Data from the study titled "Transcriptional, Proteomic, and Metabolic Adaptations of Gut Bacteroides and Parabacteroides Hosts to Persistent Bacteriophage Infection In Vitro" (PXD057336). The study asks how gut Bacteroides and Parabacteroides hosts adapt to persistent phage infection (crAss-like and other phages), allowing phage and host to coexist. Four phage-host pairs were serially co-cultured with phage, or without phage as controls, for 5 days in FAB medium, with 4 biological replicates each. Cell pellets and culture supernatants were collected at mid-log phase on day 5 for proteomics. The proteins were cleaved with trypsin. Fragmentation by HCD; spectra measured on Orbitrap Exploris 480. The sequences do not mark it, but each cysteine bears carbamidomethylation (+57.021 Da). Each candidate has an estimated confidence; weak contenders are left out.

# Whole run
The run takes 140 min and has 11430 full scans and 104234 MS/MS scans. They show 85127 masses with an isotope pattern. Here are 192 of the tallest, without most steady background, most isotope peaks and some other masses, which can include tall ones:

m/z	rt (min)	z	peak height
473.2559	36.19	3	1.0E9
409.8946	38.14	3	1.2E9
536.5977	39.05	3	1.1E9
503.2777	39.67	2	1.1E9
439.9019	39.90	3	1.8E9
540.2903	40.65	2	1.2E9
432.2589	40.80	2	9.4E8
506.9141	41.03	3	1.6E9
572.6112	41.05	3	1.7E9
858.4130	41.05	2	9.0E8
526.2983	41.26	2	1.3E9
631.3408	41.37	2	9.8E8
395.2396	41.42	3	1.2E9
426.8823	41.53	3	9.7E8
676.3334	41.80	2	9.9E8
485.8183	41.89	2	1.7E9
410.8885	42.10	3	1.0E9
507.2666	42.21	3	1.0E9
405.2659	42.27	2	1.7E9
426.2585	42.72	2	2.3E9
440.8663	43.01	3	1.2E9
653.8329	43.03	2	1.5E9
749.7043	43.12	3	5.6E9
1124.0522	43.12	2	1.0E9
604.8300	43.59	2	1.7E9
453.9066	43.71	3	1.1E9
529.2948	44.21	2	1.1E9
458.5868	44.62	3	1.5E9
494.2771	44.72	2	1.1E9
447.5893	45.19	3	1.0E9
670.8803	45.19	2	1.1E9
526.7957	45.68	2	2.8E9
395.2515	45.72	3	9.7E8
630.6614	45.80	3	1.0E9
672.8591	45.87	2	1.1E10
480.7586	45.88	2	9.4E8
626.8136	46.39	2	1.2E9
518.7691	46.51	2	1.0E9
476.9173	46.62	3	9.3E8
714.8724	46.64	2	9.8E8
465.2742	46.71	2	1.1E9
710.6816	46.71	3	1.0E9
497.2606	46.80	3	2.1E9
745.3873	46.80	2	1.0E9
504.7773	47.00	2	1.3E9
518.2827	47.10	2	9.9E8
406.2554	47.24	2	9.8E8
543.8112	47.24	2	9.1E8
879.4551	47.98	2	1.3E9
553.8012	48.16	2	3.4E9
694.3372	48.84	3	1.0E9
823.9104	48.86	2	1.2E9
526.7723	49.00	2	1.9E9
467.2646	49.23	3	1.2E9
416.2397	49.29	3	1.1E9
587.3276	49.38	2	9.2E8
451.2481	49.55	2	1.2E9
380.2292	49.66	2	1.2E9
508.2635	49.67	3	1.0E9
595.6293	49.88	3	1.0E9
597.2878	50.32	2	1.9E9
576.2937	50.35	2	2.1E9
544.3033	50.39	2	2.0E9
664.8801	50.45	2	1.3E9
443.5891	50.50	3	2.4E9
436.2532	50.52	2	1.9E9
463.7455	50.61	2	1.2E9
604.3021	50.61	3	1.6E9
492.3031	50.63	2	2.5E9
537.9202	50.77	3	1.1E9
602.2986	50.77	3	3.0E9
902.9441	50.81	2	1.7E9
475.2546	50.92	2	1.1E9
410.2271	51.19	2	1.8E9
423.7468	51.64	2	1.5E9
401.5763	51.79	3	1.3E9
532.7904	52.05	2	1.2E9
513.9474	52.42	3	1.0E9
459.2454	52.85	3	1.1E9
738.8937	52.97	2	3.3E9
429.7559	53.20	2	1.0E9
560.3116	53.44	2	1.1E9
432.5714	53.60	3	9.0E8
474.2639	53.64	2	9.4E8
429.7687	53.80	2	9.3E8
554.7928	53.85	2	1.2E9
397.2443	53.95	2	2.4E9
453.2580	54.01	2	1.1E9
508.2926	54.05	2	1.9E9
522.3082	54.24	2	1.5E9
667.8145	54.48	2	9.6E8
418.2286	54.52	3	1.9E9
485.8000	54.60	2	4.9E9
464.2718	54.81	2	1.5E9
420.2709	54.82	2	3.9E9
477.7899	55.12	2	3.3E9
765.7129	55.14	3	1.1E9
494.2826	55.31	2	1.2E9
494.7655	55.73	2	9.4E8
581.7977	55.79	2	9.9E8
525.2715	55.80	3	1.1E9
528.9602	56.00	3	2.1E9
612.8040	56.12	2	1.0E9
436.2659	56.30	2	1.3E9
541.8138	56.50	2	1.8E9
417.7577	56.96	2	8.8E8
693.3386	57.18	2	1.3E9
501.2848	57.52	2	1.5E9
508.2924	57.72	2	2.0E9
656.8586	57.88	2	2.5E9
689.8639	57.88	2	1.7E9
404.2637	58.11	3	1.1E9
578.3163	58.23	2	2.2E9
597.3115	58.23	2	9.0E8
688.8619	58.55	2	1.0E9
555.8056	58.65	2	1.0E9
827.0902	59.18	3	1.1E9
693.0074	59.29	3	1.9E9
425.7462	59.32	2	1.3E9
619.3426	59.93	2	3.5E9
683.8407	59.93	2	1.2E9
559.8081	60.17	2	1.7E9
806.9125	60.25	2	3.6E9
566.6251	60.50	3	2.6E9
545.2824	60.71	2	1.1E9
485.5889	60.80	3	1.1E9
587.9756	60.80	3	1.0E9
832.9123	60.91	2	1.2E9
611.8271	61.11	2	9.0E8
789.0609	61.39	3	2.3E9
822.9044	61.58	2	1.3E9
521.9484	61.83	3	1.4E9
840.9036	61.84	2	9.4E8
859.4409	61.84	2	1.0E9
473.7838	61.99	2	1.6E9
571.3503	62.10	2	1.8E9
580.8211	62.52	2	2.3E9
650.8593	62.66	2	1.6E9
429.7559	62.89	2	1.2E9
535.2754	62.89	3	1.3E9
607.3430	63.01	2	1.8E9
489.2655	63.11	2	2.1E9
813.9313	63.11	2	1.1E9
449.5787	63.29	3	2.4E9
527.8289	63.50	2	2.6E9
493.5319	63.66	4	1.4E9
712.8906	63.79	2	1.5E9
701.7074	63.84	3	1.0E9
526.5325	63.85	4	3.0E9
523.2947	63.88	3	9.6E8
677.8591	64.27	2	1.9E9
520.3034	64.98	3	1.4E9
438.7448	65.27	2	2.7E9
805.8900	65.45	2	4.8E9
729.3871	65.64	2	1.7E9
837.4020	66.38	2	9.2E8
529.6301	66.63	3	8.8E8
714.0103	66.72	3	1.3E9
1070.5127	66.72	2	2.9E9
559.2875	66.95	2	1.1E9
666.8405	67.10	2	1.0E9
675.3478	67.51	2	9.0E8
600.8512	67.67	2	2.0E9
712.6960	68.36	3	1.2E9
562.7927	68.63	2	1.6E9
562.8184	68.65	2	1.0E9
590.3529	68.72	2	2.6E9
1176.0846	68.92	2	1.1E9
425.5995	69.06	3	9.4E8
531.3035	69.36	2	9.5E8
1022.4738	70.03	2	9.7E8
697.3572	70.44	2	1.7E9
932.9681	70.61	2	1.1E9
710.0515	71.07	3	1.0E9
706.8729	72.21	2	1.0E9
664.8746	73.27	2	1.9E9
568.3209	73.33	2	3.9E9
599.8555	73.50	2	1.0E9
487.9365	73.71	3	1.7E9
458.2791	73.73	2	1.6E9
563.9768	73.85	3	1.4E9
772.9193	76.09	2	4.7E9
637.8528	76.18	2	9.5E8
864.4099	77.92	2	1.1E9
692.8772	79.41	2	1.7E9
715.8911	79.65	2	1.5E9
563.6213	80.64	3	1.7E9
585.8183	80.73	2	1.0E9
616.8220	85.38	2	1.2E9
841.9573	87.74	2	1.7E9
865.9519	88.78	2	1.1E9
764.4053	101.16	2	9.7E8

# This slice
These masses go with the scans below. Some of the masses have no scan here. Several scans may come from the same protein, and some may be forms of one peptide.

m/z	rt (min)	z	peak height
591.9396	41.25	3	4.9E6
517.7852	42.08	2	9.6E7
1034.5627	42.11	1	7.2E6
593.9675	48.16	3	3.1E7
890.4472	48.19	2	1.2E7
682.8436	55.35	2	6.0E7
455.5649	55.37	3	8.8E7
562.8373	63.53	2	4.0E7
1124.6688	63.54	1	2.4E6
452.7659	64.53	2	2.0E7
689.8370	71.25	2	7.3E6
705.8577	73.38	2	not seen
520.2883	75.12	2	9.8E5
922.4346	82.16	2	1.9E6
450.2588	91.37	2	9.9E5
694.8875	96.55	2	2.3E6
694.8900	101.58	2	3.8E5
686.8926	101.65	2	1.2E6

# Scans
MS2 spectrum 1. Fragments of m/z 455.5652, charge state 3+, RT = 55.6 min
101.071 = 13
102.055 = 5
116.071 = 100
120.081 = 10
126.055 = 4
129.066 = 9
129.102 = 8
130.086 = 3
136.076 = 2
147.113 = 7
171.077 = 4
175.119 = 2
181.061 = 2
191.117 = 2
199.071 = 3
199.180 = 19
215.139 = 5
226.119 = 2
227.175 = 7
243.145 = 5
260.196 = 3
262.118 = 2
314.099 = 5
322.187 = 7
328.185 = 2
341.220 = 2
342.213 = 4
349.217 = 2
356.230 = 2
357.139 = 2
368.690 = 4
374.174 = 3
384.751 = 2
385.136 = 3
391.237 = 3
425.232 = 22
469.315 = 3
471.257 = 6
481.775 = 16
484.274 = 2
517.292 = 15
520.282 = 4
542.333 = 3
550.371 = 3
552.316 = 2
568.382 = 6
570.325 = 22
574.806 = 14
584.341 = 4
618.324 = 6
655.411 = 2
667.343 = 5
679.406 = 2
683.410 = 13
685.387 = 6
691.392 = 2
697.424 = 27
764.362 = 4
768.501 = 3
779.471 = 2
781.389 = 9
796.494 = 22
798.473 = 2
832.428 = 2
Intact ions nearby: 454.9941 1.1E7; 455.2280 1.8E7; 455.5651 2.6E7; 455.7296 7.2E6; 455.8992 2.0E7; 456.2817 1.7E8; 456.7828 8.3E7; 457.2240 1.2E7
Sequence: ESDAILREEFR (99%)
Fragment assignments: 102.055 is a1; 120.081 is imm F; 175.119 is y1; 199.071 is b2-H2O; 226.119 is y3^2; 314.099 is b3-H2O; 322.187 is y2; 368.690 is y5^2; 385.136 is b4-H2O; 425.232 is y6^2; 481.775 is y7^2; 517.292 is y8^2; 574.806 is y9^2; 618.324 is y10^2; 832.428 is y6-NH3
Likely also present: ILNKVEVP (2+), giving 116.071 is y1; 215.139 is y2; 227.175 is b2; 341.220 is b3; 469.315 is b4; 568.382 is b5; 685.387 is y6; 697.424 is b6; 796.494 is b7; 798.473 is y7

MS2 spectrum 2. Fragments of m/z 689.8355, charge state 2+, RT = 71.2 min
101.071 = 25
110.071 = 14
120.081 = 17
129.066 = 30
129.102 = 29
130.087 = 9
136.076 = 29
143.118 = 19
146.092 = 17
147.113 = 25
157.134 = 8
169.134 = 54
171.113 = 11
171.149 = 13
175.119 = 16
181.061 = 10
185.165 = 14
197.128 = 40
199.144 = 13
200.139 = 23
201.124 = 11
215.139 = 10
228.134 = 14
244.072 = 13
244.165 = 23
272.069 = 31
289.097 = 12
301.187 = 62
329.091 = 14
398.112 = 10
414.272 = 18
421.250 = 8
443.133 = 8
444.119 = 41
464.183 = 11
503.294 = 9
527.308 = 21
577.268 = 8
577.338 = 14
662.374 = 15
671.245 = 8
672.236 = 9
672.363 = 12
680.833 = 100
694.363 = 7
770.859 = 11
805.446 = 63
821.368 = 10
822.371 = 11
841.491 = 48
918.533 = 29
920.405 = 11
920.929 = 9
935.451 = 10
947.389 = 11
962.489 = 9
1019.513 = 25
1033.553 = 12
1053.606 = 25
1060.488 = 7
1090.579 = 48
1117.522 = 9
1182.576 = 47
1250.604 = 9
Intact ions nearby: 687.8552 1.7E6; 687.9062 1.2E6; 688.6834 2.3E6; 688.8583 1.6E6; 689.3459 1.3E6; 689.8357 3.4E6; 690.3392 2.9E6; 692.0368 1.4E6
Sequence: QCGDIDLYIGPK (99%)
Fragment assignments: 101.071 is a1; 129.102 is y1-H2O; 130.087 is y1-NH3; 136.076 is imm Y; 143.118 is int. IG-CO; 147.113 is y1; 171.113 is int. IG; 244.165 is y2; 272.069 is b2-NH3; 289.097 is b2; 301.187 is y3; 329.091 is b3-NH3; 414.272 is y4; 443.133 is b4-H2O; 444.119 is b4-NH3; 577.338 is y5; 671.245 is b6-H2O; 672.236 is b6-NH3; 680.833 is p-H2O^2; 805.446 is y7; 918.533 is y8; 947.389 is b8-H2O; 1033.553 is y9; 1060.488 is b9-H2O; 1090.579 is y10; 1250.604 is y11

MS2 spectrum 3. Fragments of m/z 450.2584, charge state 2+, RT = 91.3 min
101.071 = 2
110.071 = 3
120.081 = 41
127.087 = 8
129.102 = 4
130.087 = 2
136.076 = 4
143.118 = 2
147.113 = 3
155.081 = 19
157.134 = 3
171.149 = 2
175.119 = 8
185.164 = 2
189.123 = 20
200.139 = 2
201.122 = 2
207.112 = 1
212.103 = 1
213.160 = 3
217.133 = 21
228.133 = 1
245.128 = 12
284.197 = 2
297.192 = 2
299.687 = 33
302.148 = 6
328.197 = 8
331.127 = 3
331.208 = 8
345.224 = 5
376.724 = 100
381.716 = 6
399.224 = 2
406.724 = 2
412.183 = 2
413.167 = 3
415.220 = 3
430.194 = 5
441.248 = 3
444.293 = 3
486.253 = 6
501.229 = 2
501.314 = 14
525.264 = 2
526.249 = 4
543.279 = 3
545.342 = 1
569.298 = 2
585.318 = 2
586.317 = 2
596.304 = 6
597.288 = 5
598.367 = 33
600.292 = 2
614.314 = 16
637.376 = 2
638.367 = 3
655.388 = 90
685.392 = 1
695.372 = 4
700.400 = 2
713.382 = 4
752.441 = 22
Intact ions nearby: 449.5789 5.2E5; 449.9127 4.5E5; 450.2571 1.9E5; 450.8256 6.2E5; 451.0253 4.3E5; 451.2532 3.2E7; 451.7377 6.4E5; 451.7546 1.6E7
Sequence: FPGPGLGVR (99%)
Fragment assignments: 120.081 is imm F; 127.087 is int. PG-CO; 155.081 is int. PG; 175.119 is y1; 212.103 is int. GPG; 217.133 is a2; 228.133 is int. GLG; 245.128 is b2; 299.687 is y6^2; 302.148 is b3; 328.197 is y7^2; 331.208 is y3; 376.724 is y8^2; 444.293 is y4; 501.314 is y5; 598.367 is y6; 638.367 is y7-NH3; 655.388 is y7; 752.441 is y8

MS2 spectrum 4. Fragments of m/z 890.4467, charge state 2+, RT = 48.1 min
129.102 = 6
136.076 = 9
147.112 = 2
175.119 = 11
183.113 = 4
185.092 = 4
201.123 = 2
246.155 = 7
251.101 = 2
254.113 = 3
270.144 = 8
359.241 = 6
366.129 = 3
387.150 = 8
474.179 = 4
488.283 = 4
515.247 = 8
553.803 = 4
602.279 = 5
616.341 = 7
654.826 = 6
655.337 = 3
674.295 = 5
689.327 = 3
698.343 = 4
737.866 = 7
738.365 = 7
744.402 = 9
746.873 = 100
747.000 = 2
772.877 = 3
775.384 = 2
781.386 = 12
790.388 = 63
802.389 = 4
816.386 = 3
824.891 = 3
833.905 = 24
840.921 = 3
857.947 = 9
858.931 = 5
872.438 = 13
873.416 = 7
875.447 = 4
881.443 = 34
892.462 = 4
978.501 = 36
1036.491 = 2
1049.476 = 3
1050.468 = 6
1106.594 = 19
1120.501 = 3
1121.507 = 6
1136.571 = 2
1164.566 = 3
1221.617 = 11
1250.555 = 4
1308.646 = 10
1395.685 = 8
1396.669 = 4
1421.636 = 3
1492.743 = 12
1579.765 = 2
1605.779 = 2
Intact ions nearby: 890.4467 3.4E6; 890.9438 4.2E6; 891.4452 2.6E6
Sequence: LSSPSSDKSFQQEIAR (99%)
Fragment assignments: 175.119 is y1; 183.113 is b2-H2O; 185.092 is int. SP; 201.123 is b2; 246.155 is y2; 270.144 is b3-H2O; 359.241 is y3; 387.150 is int. PSSD; 488.283 is y4; 515.247 is int. PSSDK; 553.803 is y9^2; 602.279 is int. PSSDKS; 616.341 is y5; 654.826 is y11^2; 674.295 is b7; 698.343 is y12^2; 737.866 is y13-H2O^2; 738.365 is y13-NH3^2; 744.402 is y6; 746.873 is y13^2; 781.386 is y14-H2O^2; 790.388 is y14^2; 802.389 is b8; 824.891 is y15-H2O^2; 833.905 is y15^2; 881.443 is p-H2O^2; 978.501 is y8; 1036.491 is b10; 1106.594 is y9; 1164.566 is b11; 1221.617 is y10; 1308.646 is y11; 1395.685 is y12; 1421.636 is b13; 1492.743 is y13; 1579.765 is y14; 1605.779 is b15

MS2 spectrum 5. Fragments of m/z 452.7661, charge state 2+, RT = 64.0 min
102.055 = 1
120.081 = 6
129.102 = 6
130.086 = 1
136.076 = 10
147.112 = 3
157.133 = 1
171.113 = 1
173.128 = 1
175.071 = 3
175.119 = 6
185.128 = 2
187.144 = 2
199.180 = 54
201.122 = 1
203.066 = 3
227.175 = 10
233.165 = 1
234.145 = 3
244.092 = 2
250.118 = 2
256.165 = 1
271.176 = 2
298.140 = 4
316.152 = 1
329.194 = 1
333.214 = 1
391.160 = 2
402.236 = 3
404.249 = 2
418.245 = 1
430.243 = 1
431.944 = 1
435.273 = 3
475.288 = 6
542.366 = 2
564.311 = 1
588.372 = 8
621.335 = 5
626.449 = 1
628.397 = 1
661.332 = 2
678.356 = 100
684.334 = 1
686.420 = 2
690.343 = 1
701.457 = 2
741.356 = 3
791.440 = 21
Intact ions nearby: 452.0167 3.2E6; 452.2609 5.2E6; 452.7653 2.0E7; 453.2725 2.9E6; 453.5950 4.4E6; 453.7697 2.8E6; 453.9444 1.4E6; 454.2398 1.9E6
Sequence: IIGGEFIR (99%)
Fragment assignments: 102.055 is imm E; 120.081 is imm F; 171.113 is int. IG; 175.119 is y1; 199.180 is a2; 227.175 is b2; 244.092 is int. GGE; 271.176 is y2-NH3; 391.160 is int. GGEF; 418.245 is y3-NH3; 435.273 is y3; 564.311 is y4; 621.335 is y5; 661.332 is y6-NH3; 678.356 is y6; 791.440 is y7

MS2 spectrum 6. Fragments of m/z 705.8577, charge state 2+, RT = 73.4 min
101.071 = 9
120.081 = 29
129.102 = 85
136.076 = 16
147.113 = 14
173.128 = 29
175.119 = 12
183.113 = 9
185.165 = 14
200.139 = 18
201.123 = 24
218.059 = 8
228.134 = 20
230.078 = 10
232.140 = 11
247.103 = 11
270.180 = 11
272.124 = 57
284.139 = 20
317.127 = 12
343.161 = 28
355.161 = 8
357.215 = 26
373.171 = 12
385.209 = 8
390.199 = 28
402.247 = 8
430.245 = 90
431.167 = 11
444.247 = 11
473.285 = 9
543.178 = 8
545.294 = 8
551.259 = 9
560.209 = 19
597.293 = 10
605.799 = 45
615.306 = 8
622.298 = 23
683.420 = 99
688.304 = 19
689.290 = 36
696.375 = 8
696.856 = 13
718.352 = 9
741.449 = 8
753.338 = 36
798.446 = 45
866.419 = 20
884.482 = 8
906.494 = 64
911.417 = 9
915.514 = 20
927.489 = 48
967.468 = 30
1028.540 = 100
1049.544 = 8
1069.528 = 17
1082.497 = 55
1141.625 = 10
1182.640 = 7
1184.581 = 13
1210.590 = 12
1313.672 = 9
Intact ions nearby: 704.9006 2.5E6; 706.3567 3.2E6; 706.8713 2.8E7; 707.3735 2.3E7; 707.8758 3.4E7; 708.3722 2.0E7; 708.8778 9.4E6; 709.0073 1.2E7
Sequence: SLKDTLMAMTSGR (99%)
Fragment assignments: 173.128 is a2; 175.119 is y1; 183.113 is b2-H2O; 201.123 is b2; 232.140 is y2; 357.215 is int. LKD; 444.247 is b4; 545.294 is b5; 551.259 is y5; 605.799 is y11^2; 622.298 is y6; 696.856 is p-H2O^2; 753.338 is y7; 866.419 is y8; 967.468 is y9; 1082.497 is y10; 1210.590 is y11

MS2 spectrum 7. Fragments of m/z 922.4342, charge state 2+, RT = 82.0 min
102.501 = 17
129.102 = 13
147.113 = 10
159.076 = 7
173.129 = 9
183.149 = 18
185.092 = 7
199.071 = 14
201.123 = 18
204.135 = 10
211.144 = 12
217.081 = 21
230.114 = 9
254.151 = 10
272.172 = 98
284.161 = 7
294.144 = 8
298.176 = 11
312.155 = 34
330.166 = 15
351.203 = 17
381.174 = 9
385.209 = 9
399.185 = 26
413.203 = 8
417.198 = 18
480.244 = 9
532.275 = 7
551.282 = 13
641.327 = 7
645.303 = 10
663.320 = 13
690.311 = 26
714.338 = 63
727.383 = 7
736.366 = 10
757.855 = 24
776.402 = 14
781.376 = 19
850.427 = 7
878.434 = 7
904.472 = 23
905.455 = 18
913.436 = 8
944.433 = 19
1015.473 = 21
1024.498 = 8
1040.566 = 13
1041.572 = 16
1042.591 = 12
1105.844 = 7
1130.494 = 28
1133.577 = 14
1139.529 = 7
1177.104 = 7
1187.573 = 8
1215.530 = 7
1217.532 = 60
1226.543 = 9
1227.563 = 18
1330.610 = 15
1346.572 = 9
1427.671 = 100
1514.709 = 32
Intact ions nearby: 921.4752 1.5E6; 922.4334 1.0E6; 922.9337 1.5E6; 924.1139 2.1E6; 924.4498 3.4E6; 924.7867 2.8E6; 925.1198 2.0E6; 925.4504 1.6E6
Sequence: ESISPLSDAYTEAEFGK (99%)
Fragment assignments: 129.102 is y1-H2O; 147.113 is y1; 173.129 is int. SI-CO; 183.149 is int. PL-CO; 185.092 is int. SP; 199.071 is b2-H2O; 201.123 is int. SI; 204.135 is y2; 211.144 is int. PL; 217.081 is b2; 298.176 is int. ISP; 312.155 is b3-H2O; 330.166 is b3; 351.203 is y3; 385.209 is int. SISP; 399.185 is b4-H2O; 413.203 is int. PLSD; 417.198 is b4; 480.244 is y4; 551.282 is y5; 714.338 is y13^2; 757.855 is y14^2; 781.376 is y7; 913.436 is p-H2O^2; 944.433 is y8; 1015.473 is y9; 1130.494 is y10; 1217.532 is y11; 1330.610 is y12; 1427.671 is y13; 1514.709 is y14

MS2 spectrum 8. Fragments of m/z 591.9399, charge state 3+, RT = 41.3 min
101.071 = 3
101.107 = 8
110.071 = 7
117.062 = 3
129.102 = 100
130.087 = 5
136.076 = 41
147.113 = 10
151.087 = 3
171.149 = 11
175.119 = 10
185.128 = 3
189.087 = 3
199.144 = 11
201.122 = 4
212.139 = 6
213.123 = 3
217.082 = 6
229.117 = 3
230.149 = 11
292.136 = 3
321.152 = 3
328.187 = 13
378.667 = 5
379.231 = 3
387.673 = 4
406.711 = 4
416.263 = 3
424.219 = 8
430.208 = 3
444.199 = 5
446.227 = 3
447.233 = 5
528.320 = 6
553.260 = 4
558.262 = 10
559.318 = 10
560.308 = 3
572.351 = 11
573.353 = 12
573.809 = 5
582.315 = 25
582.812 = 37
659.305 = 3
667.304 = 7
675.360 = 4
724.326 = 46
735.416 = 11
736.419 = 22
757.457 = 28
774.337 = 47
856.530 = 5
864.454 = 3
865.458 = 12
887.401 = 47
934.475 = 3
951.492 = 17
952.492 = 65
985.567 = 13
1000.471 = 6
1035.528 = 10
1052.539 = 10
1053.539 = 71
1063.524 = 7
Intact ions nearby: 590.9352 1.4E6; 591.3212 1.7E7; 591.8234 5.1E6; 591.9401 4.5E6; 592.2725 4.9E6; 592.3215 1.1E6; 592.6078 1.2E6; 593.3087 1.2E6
Sequence: GRDTQTDLYGNEGGYK (99%)
Fragment assignments: 101.071 is imm Q; 101.107 is imm K; 129.102 is y1-H2O; 130.087 is y1-NH3; 136.076 is imm Y; 147.113 is y1; 321.152 is b6-H2O^2; 378.667 is b7-H2O^2; 387.673 is b7^2; 424.219 is y4; 430.208 is b4; 444.199 is y8^2; 553.260 is y5; 558.262 is b5; 659.305 is b6; 667.304 is y6; 724.326 is y7; 774.337 is b7; 887.401 is p^2; 1000.471 is y9
Likely also present: KTSEYGVQLR (2+), giving 175.119 is y1; 230.149 is b2; 416.263 is y3; 446.227 is b4; 572.351 is y5; 735.416 is y6; 864.454 is y7; 951.492 is y8; 1052.539 is y9

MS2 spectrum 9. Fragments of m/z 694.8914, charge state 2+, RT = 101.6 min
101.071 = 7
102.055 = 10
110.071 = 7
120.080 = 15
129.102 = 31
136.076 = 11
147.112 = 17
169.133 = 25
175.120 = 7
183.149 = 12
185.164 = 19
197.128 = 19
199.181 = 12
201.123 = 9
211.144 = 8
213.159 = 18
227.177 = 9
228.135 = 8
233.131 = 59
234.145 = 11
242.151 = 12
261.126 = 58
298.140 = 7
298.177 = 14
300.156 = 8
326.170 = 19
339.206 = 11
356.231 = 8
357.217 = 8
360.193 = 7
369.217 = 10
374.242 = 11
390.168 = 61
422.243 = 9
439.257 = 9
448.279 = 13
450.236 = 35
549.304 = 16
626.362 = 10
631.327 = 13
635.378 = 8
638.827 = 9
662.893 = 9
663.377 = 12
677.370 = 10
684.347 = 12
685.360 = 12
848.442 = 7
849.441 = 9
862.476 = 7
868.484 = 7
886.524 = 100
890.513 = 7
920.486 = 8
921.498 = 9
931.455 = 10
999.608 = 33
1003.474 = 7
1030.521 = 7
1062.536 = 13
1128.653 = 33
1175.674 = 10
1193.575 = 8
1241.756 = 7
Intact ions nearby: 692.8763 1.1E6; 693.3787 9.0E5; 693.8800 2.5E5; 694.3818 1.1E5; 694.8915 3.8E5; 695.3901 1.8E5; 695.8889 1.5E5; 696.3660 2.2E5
Sequence: M(ox)LELPEVLTLSK (99%)
Fragment assignments: 102.055 is imm E; 129.102 is y1-H2O; 147.112 is y1; 197.128 is b2-CH4SO; 233.131 is a2; 234.145 is y2; 261.126 is b2; 326.170 is b3-CH4SO; 390.168 is b3; 439.257 is b4-CH4SO; 448.279 is y4; 662.893 is p-CH4SO^2; 886.524 is y8; 999.608 is y9; 1128.653 is y10

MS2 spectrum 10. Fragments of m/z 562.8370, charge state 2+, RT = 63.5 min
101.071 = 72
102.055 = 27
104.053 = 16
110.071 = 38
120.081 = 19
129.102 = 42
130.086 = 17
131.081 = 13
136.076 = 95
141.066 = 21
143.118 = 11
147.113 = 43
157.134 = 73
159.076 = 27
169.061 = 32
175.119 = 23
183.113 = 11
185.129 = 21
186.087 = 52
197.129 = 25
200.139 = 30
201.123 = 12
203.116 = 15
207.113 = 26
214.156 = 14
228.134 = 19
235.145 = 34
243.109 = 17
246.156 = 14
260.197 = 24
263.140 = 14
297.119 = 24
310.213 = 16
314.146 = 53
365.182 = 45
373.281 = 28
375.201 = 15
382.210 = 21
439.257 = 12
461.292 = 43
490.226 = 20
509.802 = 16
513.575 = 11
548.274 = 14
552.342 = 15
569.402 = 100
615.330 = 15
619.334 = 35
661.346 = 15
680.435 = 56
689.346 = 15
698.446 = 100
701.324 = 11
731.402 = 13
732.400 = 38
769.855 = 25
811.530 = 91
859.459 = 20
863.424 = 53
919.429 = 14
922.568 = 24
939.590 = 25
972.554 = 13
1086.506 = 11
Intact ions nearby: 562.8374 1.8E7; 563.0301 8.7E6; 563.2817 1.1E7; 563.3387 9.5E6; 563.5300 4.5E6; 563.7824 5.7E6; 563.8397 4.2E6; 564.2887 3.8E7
Sequence: ANQIEPVLLK (99%)
Fragment assignments: 101.071 is imm Q; 102.055 is imm E; 129.102 is y1-H2O; 130.086 is y1-NH3; 147.113 is y1; 169.061 is b2-NH3; 186.087 is b2; 260.197 is y2; 297.119 is b3-NH3; 310.213 is int. PVL; 314.146 is b3; 373.281 is y3; 439.257 is int. IEPV; 461.292 is y8-H2O^2; 569.402 is y5; 680.435 is y6-H2O; 698.446 is y6; 811.530 is y7; 922.568 is y8-NH3; 939.590 is y8

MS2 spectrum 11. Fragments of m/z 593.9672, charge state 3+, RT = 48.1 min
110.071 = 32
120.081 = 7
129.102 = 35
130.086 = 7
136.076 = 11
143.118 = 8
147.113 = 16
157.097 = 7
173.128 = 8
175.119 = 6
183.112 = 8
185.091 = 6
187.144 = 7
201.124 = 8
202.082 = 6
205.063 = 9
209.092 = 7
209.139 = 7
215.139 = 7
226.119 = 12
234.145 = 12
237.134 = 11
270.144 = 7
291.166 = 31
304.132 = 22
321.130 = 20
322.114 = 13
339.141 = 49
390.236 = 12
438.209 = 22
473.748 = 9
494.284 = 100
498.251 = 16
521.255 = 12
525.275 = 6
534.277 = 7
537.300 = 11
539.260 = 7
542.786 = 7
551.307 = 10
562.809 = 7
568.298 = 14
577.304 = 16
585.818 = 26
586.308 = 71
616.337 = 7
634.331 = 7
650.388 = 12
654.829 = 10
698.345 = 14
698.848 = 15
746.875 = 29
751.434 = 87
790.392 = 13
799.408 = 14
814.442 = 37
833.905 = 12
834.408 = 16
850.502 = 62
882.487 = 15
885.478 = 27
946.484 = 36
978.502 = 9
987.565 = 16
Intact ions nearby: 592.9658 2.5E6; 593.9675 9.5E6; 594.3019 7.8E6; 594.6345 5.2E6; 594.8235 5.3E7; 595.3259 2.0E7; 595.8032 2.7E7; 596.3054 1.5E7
Same neutral mass as scan 4, at another charge and at about the same time. Shared peaks include that scan's y1, y5, y8, y11^2, y12^2, y13^2, y14^2 and y15^2.
Sequence: LSSPSSDKSFQQEIAR (90%)
Fragment assignments: 120.081 is imm F; 173.128 is a2; 175.119 is y1; 183.112 is b2-H2O; 201.124 is b2; 270.144 is b3-H2O; 498.251 is y13^3; 616.337 is y5; 654.829 is y11^2; 698.345 is y12^2; 698.848 is y12^2 M+1; 746.875 is y13^2; 790.392 is y14^2; 833.905 is y15^2; 834.408 is y15^2 M+1; 978.502 is y8
Likely also present: SNHVTLFVGSK (2+), giving 147.113 is y1; 202.082 is b2; 234.145 is y2; 291.166 is y3; 339.141 is b3; 390.236 is y4; 438.209 is b4; 537.300 is y5; 539.260 is b5; 650.388 is y6; 751.434 is y7; 799.408 is b7; 850.502 is y8; 987.565 is y9

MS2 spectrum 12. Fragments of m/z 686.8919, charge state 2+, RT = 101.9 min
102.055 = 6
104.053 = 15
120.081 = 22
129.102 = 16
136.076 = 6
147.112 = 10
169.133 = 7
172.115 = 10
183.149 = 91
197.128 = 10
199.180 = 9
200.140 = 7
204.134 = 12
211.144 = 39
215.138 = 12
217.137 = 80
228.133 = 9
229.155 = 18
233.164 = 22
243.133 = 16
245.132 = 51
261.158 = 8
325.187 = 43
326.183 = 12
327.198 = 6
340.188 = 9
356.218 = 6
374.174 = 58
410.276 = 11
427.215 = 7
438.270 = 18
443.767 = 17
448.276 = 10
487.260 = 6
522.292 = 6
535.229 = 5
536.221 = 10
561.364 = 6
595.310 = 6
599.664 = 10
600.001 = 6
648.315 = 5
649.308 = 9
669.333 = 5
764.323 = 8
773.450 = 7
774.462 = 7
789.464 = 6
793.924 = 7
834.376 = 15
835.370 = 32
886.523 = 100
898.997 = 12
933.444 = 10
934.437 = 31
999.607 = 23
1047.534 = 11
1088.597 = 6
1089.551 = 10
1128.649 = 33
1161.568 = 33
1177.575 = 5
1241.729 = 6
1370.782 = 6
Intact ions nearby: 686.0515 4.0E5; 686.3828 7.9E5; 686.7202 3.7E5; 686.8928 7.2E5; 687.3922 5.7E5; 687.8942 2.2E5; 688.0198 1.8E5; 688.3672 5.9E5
Against scan 9, this peptide measures about 16.00 Da lighter. The peaks in common include scan 9's y1, y4, y8, y9 and y10. Moved by the same mass: scan 9's b2 to 245.132, b3 to 374.174.
Sequence: MLELPEVLTLSK (99%)
Fragment assignments: 102.055 is imm E; 104.053 is imm M; 129.102 is y1-H2O; 147.112 is y1; 217.137 is a2; 245.132 is b2; 340.188 is int. ELP; 356.218 is int. LEL; 374.174 is b3; 443.767 is y8^2; 448.276 is y4; 487.260 is b4; 561.364 is y5; 789.464 is y7; 886.523 is y8; 999.607 is y9; 1128.649 is y10; 1241.729 is y11

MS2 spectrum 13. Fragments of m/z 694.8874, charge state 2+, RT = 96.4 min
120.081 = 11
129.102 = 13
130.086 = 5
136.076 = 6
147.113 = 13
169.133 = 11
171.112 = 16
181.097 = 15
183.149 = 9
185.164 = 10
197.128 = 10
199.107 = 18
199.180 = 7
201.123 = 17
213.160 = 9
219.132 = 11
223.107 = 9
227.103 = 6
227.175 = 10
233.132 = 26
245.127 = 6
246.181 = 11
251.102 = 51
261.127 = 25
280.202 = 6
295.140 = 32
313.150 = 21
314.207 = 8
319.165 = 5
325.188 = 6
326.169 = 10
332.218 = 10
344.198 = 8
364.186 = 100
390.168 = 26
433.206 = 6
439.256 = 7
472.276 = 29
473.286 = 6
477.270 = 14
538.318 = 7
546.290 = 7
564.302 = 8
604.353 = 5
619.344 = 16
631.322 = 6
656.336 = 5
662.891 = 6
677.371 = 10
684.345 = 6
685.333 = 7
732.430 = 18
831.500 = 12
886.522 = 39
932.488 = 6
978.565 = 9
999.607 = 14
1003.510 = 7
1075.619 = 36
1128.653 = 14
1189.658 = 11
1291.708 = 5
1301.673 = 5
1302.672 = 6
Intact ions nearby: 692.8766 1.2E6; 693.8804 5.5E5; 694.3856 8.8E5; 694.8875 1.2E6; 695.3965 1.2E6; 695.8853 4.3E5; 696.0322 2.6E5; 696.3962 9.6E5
Same precursor as scan 9, but 5 min earlier. The peaks in common include scan 9's b2, b3, y1, y8, y9 and y10.
Sequence: M(ox)LELPEVLTLSK (90%)
Fragment assignments: 129.102 is y1-H2O; 130.086 is y1-NH3; 147.113 is y1; 197.128 is b2-CH4SO; 233.132 is a2; 261.127 is b2; 326.169 is b3-CH4SO; 390.168 is b3; 439.256 is b4-CH4SO; 662.891 is p-CH4SO^2; 886.522 is y8; 999.607 is y9; 1128.653 is y10

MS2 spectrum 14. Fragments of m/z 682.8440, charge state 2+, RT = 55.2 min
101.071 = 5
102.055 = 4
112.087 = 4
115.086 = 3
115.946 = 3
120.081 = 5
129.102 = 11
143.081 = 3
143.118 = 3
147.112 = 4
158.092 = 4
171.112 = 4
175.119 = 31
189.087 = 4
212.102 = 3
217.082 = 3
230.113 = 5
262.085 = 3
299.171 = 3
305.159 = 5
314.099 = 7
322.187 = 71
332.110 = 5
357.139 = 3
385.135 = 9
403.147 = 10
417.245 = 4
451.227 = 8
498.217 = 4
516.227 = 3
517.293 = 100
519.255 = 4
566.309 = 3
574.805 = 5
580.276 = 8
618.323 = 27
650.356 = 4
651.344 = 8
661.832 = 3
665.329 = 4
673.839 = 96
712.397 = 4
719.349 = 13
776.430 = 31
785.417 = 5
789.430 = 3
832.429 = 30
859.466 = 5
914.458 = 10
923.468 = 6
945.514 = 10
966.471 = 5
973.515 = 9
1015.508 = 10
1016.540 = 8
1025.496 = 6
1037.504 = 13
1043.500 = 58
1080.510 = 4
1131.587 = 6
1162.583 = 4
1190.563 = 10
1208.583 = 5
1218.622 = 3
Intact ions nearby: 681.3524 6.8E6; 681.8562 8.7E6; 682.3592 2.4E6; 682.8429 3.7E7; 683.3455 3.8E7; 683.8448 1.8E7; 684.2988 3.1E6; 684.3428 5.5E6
The same neutral mass as scan 1, at another charge and at about the same time. Shared peaks include that scan's y1, y2, y8^2, y9^2 and y10^2.
Sequence: ESDAILREEFR (99%)
Fragment assignments: 102.055 is a1; 112.087 is imm R-NH3; 120.081 is imm F; 158.092 is y1-NH3; 175.119 is y1; 189.087 is a2; 217.082 is b2; 305.159 is y2-NH3; 314.099 is b3-H2O; 322.187 is y2; 332.110 is b3; 385.135 is b4-H2O; 403.147 is b4; 451.227 is y3; 498.217 is b5-H2O; 516.227 is b5; 517.293 is y8^2; 574.805 is y9^2; 580.276 is y4; 618.323 is y10^2; 673.839 is p-H2O^2; 719.349 is y5-NH3; 785.417 is b7; 832.429 is y6-NH3; 914.458 is b8; 945.514 is y7-NH3; 1015.508 is a9; 1016.540 is y8-NH3; 1025.496 is b9-H2O; 1043.500 is b9; 1131.587 is y9-NH3; 1190.563 is b10; 1218.622 is y10-NH3
Likely also present: AASVNM(ox)PYVIER (2+), giving 143.081 is b2; 230.113 is b3; 417.245 is y3; 776.430 is y6; 923.468 is y7; 1037.504 is y8

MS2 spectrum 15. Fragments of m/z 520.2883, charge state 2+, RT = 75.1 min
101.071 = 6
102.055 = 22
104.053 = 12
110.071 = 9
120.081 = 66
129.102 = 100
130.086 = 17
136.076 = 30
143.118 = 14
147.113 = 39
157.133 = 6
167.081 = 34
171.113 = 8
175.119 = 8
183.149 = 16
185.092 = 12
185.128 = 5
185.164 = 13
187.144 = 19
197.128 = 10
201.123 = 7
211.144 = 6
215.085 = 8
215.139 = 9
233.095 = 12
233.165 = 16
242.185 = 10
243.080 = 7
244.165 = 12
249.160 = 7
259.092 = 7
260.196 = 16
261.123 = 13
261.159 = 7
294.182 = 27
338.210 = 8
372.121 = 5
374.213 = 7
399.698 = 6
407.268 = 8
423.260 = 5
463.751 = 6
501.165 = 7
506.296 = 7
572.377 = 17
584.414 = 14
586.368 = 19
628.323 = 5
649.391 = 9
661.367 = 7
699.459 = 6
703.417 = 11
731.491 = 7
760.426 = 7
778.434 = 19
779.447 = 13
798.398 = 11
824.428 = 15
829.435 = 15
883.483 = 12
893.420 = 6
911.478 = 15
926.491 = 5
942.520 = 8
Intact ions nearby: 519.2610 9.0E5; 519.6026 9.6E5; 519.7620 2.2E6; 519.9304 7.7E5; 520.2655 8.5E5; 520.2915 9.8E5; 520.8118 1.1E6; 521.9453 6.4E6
Sequence: unknown

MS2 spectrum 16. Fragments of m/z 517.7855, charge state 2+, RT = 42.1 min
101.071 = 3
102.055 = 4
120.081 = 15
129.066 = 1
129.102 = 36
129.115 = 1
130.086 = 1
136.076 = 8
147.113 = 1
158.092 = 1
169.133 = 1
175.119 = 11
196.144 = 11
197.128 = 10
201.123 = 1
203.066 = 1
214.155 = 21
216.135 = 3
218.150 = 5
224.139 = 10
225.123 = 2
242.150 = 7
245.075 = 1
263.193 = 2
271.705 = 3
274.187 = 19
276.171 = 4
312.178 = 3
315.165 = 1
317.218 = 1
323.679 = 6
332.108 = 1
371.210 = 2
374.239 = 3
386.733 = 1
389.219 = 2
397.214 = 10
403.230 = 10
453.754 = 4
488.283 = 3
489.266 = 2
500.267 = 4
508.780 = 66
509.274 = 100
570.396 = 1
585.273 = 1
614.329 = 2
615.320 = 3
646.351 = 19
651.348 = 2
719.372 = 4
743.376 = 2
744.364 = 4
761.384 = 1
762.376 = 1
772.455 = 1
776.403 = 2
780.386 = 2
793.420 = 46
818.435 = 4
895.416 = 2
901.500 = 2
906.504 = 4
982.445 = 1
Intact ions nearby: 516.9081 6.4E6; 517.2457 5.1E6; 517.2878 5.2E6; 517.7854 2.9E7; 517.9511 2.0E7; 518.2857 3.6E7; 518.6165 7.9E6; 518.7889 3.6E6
Sequence: QLFKDEVR (99%)
Fragment assignments: 101.071 is a1; 102.055 is imm E; 120.081 is imm F; 129.115 is imm R; 158.092 is y1-NH3; 175.119 is y1; 214.155 is a2; 224.139 is b2-H2O; 225.123 is b2-NH3; 242.150 is b2; 245.075 is int. DE; 274.187 is y2; 276.171 is int. FK; 315.165 is y5-NH3^2; 323.679 is y5^2; 371.210 is b3-H2O; 389.219 is b3; 397.214 is y6^2; 403.230 is y3; 453.754 is y7^2; 508.780 is p-H2O^2; 509.274 is p-NH3^2; 614.329 is b5-H2O; 615.320 is b5-NH3; 646.351 is y5; 743.376 is b6-H2O; 761.384 is b6; 793.420 is y6; 906.504 is y7

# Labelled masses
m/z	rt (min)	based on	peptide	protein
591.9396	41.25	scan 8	GRDTQTDLYGNEGGYK	Endonuclease VIII (A0A412PB51)
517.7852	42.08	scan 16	QLFKDEVR	GMP synthase (glutamine-hydrolyzing) (A0A414KX79)
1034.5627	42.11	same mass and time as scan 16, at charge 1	QLFKDEVR	GMP synthase (glutamine-hydrolyzing) (A0A414KX79)
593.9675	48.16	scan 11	LSSPSSDKSFQQEIAR	Nucleotidyltransferase family protein (A0A6N2XG19)
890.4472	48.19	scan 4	LSSPSSDKSFQQEIAR	Nucleotidyltransferase family protein (A0A6N2XG19)
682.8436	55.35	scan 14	ESDAILREEFR	GMP synthase (glutamine-hydrolyzing) (A0A414KX79)
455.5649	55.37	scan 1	ESDAILREEFR	GMP synthase (glutamine-hydrolyzing) (A0A414KX79)
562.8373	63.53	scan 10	ANQIEPVLLK	Nucleotidyltransferase family protein (A0A6N2XG19)
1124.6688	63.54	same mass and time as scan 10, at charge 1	ANQIEPVLLK	Nucleotidyltransferase family protein (A0A6N2XG19)
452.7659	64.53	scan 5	IIGGEFIR	GMP synthase (glutamine-hydrolyzing) (A0A414KX79)
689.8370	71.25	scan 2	QCGDIDLYIGPK	Nucleotidyltransferase family protein (A0A6N2XG19)
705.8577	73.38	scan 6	SLKDTLMAMTSGR	Endonuclease VIII (A0A412PB51)
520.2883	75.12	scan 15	unknown	-
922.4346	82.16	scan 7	ESISPLSDAYTEAEFGK	Endonuclease VIII (A0A412PB51)
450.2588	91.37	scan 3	FPGPGLGVR	GMP synthase (glutamine-hydrolyzing) (A0A414KX79)
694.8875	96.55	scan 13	M(ox)LELPEVLTLSK	Endonuclease VIII (A0A412PB51)
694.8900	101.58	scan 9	M(ox)LELPEVLTLSK	Endonuclease VIII (A0A412PB51)
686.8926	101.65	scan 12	MLELPEVLTLSK	Endonuclease VIII (A0A412PB51)

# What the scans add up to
- Scans 1, 3, 5, 14 and 16: 4 peptides of GMP synthase (glutamine-hydrolyzing) (DW712_23955, A0A414KX79, Bacteroides intestinalis). These scans cover residues 223-230, 288-295, 313-321 and 336-346 of its 435 residues.
- Scans 2, 4, 10 and 11: 3 peptides of Nucleotidyltransferase family protein (BILFYP9_04779, A0A6N2XG19, Bacteroides intestinalis). These scans cover residues 96-105, 120-131 and 173-188 of its 373 residues.
- Scans 6, 7, 8, 9, 12 and 13: 4 peptides of Endonuclease VIII (DWX27_07615, A0A412PB51, Bacteroides intestinalis). These scans cover residues 1-12, 135-151 and 209-237 of its 278 residues.